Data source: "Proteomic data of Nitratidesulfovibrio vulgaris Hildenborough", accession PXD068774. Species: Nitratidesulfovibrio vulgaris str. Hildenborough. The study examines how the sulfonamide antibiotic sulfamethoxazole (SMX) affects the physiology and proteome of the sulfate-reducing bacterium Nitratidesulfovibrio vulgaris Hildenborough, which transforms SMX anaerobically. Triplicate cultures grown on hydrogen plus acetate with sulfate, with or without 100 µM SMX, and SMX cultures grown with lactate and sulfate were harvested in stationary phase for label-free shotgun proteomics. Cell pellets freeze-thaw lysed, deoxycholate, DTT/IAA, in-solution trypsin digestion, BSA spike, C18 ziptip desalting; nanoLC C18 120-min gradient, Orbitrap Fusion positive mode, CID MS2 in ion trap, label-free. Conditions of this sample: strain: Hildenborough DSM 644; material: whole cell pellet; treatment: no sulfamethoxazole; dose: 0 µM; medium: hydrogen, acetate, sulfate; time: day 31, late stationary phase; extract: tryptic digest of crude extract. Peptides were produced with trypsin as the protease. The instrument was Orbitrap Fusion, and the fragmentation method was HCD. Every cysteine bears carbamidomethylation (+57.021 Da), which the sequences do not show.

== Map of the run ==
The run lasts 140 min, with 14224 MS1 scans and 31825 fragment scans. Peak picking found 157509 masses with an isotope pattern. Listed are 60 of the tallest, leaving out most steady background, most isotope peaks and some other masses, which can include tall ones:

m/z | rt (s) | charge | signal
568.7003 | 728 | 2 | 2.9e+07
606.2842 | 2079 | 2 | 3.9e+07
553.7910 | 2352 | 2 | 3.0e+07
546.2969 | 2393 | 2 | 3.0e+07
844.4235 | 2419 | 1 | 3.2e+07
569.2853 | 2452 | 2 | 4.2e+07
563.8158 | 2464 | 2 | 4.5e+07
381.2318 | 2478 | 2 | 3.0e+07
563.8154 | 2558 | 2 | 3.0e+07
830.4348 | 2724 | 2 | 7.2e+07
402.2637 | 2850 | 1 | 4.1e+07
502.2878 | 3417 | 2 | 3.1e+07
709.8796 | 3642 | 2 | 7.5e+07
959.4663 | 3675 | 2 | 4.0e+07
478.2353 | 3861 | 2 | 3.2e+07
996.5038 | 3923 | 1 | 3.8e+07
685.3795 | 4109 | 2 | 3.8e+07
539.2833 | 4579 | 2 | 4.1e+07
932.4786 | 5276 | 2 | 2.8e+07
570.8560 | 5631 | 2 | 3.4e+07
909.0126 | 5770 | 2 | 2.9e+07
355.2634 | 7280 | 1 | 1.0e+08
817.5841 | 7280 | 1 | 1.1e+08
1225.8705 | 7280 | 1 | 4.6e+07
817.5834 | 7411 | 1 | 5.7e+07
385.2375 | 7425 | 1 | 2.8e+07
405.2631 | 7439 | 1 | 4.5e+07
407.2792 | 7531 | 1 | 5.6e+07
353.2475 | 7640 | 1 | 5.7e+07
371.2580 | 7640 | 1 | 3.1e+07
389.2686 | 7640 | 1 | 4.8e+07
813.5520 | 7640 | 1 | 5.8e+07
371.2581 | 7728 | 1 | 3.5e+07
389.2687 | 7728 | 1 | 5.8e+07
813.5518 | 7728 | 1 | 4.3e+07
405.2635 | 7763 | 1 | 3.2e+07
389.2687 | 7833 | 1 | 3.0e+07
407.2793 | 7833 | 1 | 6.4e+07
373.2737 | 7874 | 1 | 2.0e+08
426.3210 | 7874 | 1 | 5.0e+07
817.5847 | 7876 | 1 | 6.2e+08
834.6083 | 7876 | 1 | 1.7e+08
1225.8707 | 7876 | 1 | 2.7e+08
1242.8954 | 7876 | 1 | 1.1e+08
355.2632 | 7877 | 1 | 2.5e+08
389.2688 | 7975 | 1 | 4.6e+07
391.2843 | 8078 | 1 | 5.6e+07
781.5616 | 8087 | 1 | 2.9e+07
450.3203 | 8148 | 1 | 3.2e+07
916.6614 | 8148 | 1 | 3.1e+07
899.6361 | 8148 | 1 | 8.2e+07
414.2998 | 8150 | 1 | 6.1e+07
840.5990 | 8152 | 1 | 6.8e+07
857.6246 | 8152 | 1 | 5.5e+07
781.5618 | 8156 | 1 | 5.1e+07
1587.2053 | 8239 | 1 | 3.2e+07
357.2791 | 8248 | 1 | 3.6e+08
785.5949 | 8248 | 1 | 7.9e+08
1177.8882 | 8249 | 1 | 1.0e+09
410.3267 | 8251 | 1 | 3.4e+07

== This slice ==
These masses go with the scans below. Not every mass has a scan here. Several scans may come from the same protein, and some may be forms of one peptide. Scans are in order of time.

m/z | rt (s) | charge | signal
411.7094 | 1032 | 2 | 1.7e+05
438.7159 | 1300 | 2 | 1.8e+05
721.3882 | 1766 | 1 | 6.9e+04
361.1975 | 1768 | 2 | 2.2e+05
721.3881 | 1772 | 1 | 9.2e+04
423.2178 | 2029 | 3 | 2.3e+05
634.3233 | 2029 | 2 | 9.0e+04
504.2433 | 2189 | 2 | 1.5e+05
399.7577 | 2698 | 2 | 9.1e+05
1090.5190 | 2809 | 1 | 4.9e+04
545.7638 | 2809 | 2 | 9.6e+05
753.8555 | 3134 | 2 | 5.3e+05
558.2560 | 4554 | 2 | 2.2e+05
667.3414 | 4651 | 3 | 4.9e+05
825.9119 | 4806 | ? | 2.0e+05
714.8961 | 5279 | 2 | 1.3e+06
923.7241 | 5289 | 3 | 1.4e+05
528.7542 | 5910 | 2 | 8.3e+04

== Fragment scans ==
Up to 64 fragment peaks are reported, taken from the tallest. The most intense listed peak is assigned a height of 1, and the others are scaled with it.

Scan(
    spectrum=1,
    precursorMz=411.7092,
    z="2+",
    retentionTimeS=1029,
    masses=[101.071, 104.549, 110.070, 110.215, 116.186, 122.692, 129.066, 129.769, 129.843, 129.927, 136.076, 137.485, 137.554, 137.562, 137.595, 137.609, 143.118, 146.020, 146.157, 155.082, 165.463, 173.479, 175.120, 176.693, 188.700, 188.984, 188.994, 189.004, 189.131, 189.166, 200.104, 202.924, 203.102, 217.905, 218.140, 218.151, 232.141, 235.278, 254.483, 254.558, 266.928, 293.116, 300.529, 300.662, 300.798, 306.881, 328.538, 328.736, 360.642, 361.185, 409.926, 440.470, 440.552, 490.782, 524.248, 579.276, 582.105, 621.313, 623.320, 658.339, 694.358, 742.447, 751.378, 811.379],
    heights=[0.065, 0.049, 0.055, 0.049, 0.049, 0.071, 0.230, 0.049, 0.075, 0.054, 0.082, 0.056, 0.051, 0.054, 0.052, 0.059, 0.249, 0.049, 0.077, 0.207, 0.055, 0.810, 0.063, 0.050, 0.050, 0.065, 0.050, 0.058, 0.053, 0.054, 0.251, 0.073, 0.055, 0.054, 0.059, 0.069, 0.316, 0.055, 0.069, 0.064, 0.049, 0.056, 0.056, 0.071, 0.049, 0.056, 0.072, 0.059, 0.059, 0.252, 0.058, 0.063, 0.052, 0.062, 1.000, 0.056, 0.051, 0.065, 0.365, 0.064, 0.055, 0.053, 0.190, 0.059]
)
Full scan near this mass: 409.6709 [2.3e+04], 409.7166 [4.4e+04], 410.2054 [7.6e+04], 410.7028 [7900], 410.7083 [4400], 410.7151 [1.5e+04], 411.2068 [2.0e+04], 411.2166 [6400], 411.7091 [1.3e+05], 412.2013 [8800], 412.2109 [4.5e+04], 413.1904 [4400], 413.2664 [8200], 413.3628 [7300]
Leading candidate: AGAVYEGR
Confidence: firm, 99%
Close rivals: none
Fragment matches: [(101.071, "a2"), (129.066, "b2"), (136.076, "Y immonium"), (175.120, "y1"), (200.104, "b3"), (232.141, "y2"), (293.116, "int YE"), (361.185, "y3"), (524.248, "y4"), (623.320, "y5"), (694.358, "y6"), (751.378, "y7")]

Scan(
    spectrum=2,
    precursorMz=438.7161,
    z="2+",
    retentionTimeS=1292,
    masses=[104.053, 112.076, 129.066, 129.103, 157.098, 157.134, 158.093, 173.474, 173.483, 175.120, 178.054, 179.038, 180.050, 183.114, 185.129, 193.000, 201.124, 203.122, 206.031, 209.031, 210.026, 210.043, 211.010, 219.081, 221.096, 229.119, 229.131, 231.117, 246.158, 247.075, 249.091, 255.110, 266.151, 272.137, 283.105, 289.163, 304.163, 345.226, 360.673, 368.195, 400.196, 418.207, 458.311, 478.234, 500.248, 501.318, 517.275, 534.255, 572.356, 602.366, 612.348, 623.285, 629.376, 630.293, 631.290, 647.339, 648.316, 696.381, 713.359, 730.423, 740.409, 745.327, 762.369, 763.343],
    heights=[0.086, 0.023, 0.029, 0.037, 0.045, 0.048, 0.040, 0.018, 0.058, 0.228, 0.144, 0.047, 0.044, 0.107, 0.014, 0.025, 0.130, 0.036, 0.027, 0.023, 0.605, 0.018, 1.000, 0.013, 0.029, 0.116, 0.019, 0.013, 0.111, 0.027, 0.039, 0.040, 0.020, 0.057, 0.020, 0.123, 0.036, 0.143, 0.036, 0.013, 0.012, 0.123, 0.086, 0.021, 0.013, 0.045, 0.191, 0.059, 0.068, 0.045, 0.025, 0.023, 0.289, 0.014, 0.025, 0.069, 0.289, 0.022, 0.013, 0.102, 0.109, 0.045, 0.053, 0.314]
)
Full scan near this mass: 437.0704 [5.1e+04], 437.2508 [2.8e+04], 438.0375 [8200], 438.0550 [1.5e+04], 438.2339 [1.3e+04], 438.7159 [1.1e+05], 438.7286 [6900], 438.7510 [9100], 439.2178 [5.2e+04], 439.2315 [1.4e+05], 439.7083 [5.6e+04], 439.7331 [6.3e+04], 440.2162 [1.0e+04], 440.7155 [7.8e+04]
Leading candidate: LDMVENR
Confidence: firm, 99%
Close rivals: none
Fragment matches: [(104.053, "M immonium"), (158.093, "y1-17"), (175.120, "y1"), (201.124, "a2"), (229.119, "b2"), (272.137, "y2-17"), (289.163, "y2"), (400.196, "y3-18"), (418.207, "y3"), (500.248, "y4-17"), (517.275, "y4"), (631.290, "y5-17"), (648.316, "y5"), (745.327, "y6-18"), (763.343, "y6")]
Probably co-isolated: M(+15.99)TGNIVAR/2 at m/z 439.23, with y2 246.158, b2 249.091, y3 345.226, y4 458.311, y5 572.356, y6 629.376, y7 730.423

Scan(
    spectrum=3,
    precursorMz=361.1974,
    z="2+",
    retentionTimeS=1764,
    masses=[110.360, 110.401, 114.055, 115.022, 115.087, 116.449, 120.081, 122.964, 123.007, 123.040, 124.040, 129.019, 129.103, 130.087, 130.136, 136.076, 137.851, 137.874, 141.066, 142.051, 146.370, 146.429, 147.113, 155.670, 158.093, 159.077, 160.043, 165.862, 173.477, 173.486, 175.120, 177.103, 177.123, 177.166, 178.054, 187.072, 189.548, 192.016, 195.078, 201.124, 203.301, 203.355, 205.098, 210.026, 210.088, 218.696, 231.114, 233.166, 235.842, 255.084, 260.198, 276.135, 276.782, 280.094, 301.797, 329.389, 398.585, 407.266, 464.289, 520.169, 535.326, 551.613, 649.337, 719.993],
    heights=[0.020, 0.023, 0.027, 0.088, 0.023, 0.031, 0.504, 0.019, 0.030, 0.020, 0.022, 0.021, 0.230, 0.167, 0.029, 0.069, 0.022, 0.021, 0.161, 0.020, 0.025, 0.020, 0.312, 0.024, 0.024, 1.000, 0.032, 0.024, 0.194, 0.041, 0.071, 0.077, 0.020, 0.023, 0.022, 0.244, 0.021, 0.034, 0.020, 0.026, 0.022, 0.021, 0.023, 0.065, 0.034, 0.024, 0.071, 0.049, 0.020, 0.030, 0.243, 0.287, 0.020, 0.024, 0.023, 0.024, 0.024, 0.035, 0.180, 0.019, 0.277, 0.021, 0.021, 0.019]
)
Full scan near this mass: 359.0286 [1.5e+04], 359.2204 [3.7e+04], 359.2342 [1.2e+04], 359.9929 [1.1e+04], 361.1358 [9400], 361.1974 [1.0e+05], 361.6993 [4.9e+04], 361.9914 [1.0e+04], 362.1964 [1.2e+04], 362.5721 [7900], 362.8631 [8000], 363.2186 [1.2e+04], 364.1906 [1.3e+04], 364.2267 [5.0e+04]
Leading candidate: DAAGFIK
Confidence: good, 95%
Close rivals: none
Fragment matches: [(120.081, "F immonium"), (129.103, "y1-18"), (130.087, "y1-17"), (147.113, "y1"), (159.077, "a2"), (177.103, "int GF-28"), (187.072, "b2"), (205.098, "int GF"), (260.198, "y2"), (276.135, "int AGF"), (407.266, "y3"), (464.289, "y4"), (535.326, "y5")]

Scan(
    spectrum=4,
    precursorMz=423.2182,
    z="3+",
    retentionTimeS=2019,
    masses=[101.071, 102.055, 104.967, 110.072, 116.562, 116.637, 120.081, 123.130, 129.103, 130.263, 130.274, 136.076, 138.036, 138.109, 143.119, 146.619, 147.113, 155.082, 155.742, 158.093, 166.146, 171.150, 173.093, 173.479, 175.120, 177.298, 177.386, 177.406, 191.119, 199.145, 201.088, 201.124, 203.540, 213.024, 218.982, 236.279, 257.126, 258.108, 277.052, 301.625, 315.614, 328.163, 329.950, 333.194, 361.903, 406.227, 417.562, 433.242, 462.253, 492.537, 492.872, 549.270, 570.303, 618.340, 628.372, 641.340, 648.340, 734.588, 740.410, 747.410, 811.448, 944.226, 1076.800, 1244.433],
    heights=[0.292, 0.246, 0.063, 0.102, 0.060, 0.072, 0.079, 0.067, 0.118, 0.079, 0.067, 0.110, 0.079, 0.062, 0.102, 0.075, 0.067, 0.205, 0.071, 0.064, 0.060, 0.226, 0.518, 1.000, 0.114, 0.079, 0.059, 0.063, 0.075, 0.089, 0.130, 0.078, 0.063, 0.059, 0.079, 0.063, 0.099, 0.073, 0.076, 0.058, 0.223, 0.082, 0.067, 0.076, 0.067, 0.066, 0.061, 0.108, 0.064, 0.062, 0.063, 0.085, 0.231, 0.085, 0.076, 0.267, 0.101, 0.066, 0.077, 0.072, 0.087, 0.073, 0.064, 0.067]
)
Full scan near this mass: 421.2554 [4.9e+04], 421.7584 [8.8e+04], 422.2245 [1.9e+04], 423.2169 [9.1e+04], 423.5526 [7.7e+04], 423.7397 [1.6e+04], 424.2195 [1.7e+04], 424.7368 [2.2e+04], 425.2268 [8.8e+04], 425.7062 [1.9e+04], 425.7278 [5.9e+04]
Leading candidate: AEGAQAVAHGATGK
Confidence: firm, 99%
Close rivals: none
Fragment matches: [(101.071, "Q immonium"), (102.055, "E immonium"), (110.072, "H immonium"), (129.103, "y1-18"), (147.113, "y1"), (173.093, "a2"), (201.088, "b2"), (257.126, "int GAQ"), (258.108, "b3"), (328.163, "int GAQA"), (406.227, "y9(2+)"), (433.242, "y5"), (570.303, "y6"), (641.340, "y7"), (740.410, "y8"), (811.448, "y9")]

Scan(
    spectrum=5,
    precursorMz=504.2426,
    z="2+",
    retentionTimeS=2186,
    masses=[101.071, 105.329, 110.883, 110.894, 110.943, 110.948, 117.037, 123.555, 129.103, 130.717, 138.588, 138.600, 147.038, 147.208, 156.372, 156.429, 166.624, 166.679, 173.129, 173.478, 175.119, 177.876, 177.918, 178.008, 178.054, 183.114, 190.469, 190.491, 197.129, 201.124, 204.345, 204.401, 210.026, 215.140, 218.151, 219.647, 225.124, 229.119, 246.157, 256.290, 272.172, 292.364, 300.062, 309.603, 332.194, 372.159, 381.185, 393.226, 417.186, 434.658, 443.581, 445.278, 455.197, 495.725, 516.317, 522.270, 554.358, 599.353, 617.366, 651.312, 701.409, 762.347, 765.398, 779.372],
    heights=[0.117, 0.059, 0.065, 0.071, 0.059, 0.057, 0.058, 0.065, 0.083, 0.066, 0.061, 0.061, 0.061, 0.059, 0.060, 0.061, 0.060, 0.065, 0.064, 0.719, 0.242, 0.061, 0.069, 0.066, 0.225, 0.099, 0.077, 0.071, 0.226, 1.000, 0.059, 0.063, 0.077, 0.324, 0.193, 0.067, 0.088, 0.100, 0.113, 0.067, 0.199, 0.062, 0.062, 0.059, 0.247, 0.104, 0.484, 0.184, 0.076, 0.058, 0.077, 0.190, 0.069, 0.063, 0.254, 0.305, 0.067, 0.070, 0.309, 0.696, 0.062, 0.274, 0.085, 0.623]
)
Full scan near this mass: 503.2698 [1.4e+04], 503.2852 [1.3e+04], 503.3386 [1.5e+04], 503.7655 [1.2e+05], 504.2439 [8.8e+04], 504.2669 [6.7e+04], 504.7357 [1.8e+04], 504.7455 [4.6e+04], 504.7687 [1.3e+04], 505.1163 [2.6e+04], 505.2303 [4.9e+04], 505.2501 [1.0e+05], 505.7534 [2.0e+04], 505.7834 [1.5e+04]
Leading candidate: DLQEEFAR
Confidence: firm, 99%
Close rivals: none
Fragment matches: [(101.071, "Q immonium"), (175.119, "y1"), (201.124, "a2"), (229.119, "b2"), (246.157, "y2"), (381.185, "y6-18(2+)"), (393.226, "y3"), (522.270, "y4"), (651.312, "y5"), (762.347, "y6-17"), (779.372, "y6")]

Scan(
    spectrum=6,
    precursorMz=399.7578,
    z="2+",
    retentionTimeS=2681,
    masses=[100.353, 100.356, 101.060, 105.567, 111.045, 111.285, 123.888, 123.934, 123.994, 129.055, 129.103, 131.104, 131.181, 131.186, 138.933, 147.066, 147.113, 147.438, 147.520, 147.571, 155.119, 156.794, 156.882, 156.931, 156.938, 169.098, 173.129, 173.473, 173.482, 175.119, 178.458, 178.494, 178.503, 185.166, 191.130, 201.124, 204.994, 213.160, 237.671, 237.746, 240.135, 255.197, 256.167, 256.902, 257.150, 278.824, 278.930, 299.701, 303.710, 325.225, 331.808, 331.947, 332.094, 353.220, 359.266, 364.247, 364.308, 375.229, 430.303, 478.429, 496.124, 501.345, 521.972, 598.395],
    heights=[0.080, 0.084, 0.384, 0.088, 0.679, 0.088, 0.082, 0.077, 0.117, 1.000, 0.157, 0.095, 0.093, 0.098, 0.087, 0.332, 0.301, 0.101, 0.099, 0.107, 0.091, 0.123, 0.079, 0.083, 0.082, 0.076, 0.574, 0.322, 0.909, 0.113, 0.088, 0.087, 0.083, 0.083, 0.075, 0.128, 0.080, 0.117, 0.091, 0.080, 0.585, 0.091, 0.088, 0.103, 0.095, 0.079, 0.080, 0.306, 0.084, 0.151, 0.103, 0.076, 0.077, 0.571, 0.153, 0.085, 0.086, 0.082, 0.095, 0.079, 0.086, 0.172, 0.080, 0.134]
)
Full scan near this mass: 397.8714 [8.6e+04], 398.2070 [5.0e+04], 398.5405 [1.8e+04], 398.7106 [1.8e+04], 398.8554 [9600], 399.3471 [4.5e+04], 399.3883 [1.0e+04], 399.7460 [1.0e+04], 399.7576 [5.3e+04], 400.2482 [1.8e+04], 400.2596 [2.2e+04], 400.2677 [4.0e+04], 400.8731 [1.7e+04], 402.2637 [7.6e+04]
Leading candidate: LSPAALVK
Confidence: firm, 98%
Close rivals: none
Fragment matches: [(129.103, "y1-18"), (147.113, "y1"), (173.129, "a2"), (201.124, "b2"), (299.701, "y6(2+)"), (359.266, "y3"), (430.303, "y4"), (501.345, "y5"), (598.395, "y6")]

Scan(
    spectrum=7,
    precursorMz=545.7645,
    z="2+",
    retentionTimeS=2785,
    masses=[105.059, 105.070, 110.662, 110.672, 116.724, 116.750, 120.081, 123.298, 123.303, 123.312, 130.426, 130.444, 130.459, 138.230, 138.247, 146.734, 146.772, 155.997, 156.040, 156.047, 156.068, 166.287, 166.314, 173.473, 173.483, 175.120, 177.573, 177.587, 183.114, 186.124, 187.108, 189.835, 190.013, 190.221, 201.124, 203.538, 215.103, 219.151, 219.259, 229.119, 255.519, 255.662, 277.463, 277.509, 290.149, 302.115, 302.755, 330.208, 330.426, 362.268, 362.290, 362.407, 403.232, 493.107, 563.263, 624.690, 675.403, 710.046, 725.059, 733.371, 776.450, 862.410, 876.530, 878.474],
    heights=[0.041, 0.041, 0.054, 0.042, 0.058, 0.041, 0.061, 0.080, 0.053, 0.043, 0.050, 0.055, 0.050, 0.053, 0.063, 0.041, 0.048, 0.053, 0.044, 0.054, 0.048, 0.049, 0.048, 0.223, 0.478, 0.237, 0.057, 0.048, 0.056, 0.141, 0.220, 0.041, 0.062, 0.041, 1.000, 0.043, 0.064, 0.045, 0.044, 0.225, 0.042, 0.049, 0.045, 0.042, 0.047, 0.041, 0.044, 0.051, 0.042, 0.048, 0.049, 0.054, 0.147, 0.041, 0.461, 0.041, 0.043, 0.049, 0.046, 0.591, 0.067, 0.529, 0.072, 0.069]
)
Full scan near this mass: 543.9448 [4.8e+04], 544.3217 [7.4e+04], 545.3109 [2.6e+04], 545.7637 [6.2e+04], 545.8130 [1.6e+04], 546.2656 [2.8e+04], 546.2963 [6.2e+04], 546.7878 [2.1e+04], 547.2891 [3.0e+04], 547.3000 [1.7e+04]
Leading candidate: DLEGICIDR
Confidence: firm, 99%
Close rivals: none
Fragment matches: [(175.120, "y1"), (201.124, "a2"), (229.119, "b2"), (290.149, "y2"), (403.232, "y3"), (563.263, "y4"), (733.371, "y6"), (862.410, "y7")]

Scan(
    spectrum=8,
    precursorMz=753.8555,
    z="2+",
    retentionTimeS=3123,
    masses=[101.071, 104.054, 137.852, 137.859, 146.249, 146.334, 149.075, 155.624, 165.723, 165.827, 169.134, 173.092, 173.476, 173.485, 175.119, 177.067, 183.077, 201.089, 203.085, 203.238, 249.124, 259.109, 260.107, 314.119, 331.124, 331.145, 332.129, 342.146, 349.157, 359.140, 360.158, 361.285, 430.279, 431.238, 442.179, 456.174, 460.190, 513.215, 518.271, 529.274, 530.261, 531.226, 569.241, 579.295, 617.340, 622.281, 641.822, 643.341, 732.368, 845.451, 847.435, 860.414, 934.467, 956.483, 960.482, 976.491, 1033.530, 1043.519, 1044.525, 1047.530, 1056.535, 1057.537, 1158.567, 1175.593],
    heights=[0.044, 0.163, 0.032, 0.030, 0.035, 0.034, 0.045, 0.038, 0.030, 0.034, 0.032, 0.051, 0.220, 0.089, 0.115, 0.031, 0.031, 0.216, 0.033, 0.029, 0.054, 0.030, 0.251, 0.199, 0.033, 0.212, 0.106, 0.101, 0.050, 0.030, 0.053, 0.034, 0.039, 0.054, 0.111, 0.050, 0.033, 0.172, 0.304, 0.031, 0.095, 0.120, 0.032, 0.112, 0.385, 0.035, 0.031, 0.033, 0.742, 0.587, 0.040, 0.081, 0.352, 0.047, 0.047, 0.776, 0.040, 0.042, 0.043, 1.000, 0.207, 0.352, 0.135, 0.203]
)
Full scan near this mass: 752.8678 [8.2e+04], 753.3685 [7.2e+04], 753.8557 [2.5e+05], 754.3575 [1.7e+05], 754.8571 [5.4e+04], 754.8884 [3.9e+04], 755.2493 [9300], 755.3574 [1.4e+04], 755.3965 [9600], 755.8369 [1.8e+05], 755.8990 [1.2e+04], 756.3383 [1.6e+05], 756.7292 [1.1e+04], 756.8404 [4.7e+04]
Leading candidate: EAMQAMIDVSQQR
Confidence: firm, 99%
Close rivals: none
Fragment matches: [(101.071, "Q immonium"), (104.054, "M immonium"), (173.092, "a2"), (175.119, "y1"), (183.077, "b2-18"), (201.089, "b2"), (203.085, "int AM"), (260.107, "int MQ"), (314.119, "b3-18"), (331.145, "int AMQ"), (332.129, "b3"), (360.158, "int MID"), (431.238, "y3"), (442.179, "b4-18"), (460.190, "b4"), (513.215, "b5-18"), (518.271, "y4"), (531.226, "b5"), (579.295, "y10-18(2+)"), (617.340, "y5"), (732.368, "y6"), (845.451, "y7"), (976.491, "y8"), (1047.530, "y9"), (1158.567, "y10-17"), (1175.593, "y10")]

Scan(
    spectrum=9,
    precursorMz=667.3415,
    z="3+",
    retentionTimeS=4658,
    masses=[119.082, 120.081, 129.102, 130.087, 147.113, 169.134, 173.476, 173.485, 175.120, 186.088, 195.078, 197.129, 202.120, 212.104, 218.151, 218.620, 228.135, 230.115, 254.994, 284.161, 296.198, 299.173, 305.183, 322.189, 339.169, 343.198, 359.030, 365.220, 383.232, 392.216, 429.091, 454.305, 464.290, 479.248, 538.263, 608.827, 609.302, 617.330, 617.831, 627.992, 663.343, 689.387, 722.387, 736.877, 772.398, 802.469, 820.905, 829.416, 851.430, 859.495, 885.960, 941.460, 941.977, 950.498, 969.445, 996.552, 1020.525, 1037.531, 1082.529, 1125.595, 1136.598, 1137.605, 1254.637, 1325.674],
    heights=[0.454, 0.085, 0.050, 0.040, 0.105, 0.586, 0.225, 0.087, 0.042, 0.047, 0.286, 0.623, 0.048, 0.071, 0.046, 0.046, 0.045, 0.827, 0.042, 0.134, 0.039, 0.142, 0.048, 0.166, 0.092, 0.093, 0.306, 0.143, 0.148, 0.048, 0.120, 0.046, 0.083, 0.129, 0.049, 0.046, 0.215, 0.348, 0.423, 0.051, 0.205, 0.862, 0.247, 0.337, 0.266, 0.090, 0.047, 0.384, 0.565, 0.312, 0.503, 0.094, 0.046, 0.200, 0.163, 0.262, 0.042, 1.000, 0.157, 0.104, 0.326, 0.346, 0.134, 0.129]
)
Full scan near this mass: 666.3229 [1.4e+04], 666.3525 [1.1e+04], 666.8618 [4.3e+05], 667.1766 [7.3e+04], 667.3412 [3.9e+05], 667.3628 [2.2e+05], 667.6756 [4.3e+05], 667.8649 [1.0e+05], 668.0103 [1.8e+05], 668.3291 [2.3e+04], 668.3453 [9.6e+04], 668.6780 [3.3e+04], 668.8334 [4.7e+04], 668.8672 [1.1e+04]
Leading candidate: TQLNAFAEEHGIPISSSAK
Confidence: firm, 99%
Close rivals: none
Fragment matches: [(120.081, "F immonium"), (129.102, "y1-18"), (130.087, "y1-17"), (147.113, "y1"), (202.120, "a2"), (212.104, "b2-18"), (218.151, "y2"), (230.115, "b2"), (299.173, "int LNA"), (305.183, "y3"), (343.198, "b3"), (392.216, "y4"), (479.248, "y5"), (663.343, "y13(2+)"), (689.387, "y7"), (736.877, "y14(2+)"), (772.398, "y15(2+)"), (802.469, "y8"), (820.905, "y16-17(2+)"), (829.416, "y16(2+)"), (859.495, "y9"), (885.960, "y17(2+)"), (996.552, "y10"), (1125.595, "y11"), (1254.637, "y12"), (1325.674, "y13")]
Probably co-isolated: VPVSVEIASEFR/2 at m/z 666.86, with y1 175.120, b2 197.129, b3 296.198, y2 322.189, b4 383.232, y4 538.263, y5 609.302, y6 722.387, y7 851.430, y8 950.498, y9 1037.531, y10 1136.598

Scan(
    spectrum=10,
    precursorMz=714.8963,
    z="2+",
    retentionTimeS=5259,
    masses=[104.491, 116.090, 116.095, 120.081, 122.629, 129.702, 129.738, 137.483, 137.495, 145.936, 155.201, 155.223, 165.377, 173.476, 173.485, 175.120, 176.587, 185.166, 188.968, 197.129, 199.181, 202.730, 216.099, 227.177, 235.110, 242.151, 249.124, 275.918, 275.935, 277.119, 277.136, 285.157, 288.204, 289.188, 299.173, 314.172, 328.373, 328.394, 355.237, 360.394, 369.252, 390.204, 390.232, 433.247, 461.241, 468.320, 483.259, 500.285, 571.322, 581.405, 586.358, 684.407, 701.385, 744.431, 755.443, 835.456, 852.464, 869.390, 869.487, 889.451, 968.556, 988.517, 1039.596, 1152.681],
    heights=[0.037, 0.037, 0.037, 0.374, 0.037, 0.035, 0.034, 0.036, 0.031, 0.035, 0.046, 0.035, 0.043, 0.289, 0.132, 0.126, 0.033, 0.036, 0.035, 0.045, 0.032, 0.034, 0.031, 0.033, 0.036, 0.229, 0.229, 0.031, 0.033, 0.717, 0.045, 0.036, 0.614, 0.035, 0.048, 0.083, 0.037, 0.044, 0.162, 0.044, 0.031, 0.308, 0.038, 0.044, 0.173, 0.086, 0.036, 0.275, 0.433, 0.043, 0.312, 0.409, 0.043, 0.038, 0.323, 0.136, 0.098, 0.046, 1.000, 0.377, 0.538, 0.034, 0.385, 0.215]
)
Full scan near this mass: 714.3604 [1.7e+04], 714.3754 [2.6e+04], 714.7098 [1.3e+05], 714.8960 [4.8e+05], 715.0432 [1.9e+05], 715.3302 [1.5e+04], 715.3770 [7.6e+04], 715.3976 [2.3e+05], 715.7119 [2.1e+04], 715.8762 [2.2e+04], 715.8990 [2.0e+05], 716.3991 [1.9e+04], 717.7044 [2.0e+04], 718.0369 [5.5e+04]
Leading candidate: FELAVNALAPDLR
Confidence: firm, 99%
Close rivals: none
Fragment matches: [(120.081, "F immonium"), (175.120, "y1"), (249.124, "a2"), (277.119, "b2"), (285.157, "int AVN"), (288.204, "y2"), (299.173, "int NAL"), (314.172, "int ELA"), (390.204, "b3"), (433.247, "a4"), (461.241, "b4"), (483.259, "y4-17"), (500.285, "y4"), (571.322, "y5"), (684.407, "y6"), (755.443, "y7"), (852.464, "y8-17"), (869.487, "y8"), (968.556, "y9"), (1039.596, "y10"), (1152.681, "y11")]

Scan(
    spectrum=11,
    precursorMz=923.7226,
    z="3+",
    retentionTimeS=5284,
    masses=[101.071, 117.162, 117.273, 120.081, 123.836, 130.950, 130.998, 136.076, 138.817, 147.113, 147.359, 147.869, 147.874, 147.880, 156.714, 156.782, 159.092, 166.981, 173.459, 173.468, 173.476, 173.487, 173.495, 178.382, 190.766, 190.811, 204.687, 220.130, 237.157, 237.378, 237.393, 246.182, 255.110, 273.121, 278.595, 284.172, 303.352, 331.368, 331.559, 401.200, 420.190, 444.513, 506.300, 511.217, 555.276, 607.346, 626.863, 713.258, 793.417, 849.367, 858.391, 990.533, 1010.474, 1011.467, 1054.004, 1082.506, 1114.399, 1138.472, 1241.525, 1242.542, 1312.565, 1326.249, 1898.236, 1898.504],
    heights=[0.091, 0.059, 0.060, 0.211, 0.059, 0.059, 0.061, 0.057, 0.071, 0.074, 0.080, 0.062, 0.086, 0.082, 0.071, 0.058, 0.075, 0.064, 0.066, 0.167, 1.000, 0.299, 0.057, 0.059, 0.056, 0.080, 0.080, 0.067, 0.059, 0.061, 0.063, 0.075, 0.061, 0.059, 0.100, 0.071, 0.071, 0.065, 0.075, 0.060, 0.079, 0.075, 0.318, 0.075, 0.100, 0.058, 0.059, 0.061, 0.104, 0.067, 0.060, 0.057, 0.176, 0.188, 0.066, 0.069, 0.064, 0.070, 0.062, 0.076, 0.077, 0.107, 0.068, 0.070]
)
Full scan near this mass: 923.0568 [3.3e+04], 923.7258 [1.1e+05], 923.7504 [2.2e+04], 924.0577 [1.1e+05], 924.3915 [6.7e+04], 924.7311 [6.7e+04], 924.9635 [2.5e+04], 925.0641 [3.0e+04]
Leading candidate: (-17.03)-QSPNTLYCHDLATFEDCATYDHK
Confidence: tentative, 45%
Close rivals: none
Fragment matches: [(101.071, "Q immonium"), (120.081, "F immonium"), (136.076, "Y immonium"), (147.113, "y1"), (273.121, "y4-17(2+)"), (284.172, "y2"), (511.217, "b5"), (1312.565, "b11")]

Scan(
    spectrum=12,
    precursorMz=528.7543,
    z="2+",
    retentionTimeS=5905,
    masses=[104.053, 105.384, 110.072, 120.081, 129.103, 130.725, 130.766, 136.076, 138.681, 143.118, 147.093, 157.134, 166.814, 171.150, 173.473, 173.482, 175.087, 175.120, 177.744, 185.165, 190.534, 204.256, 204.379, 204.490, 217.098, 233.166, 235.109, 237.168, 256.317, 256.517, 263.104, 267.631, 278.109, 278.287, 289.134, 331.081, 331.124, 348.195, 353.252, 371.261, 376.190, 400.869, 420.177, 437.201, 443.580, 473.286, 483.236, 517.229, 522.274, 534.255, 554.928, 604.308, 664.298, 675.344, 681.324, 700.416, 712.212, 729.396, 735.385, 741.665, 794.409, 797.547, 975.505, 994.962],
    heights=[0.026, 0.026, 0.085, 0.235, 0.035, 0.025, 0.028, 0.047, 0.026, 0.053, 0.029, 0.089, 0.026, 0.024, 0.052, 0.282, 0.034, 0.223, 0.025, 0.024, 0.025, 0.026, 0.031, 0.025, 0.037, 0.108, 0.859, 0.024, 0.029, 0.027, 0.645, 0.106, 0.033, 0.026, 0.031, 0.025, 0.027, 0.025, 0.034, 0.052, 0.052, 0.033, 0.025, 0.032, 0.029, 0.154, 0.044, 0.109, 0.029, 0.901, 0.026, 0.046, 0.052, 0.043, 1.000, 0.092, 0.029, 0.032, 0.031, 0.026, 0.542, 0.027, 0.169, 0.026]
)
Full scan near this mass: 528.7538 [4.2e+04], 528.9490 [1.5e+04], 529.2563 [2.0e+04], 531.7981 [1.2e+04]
Leading candidate: DFIFPMMR
Confidence: firm, 99%
Close rivals: none
Fragment matches: [(104.053, "M immonium"), (120.081, "F immonium"), (175.120, "y1"), (235.109, "a2"), (263.104, "b2"), (267.631, "y4(2+)"), (289.134, "y2-17"), (348.195, "a3"), (376.190, "b3"), (420.177, "y3-17"), (437.201, "y3"), (517.229, "y4-17"), (534.255, "y4"), (664.298, "y5-17"), (681.324, "y5"), (794.409, "y6")]

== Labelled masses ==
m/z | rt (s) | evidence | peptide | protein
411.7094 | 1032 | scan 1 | AGAVYEGR | argG
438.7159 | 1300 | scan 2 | LDMVENR | argG
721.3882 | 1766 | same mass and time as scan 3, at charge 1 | DAAGFIK | argG
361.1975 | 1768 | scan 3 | DAAGFIK | argG
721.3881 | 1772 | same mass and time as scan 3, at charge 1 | DAAGFIK | argG
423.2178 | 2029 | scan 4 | AEGAQAVAHGATGK | argG
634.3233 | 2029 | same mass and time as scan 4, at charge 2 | AEGAQAVAHGATGK | argG
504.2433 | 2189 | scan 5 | DLQEEFAR | argG
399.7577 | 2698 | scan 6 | LSPAALVK | argG
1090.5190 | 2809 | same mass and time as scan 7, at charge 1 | DLEGICIDR | argG
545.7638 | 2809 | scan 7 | DLEGICIDR | argG
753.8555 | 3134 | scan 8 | EAMQAMIDVSQQR | argG
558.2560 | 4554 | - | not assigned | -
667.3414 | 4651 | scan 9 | TQLNAFAEEHGIPISSSAK | argG
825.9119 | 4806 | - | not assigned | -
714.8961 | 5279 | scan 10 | FELAVNALAPDLR | argG
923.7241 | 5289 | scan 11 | (-17.03)-QSPNTLYCHDLATFEDCATYDHK (only a guess) | argG, if the peptide is right
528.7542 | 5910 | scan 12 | DFIFPMMR | argG

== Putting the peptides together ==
- Scans 1, 2, 3, 4, 5, 6, 7, 8, 9, 10 and 12: 11 peptides of Argininosuccinate synthase (argG, P61522). These scans cover residues 64-87, 109-122, 129-141, 155-173, 236-243, 257-263, 287-295, 323-335 and 378-384 of its 396 residues. Scan 11 may belong here too.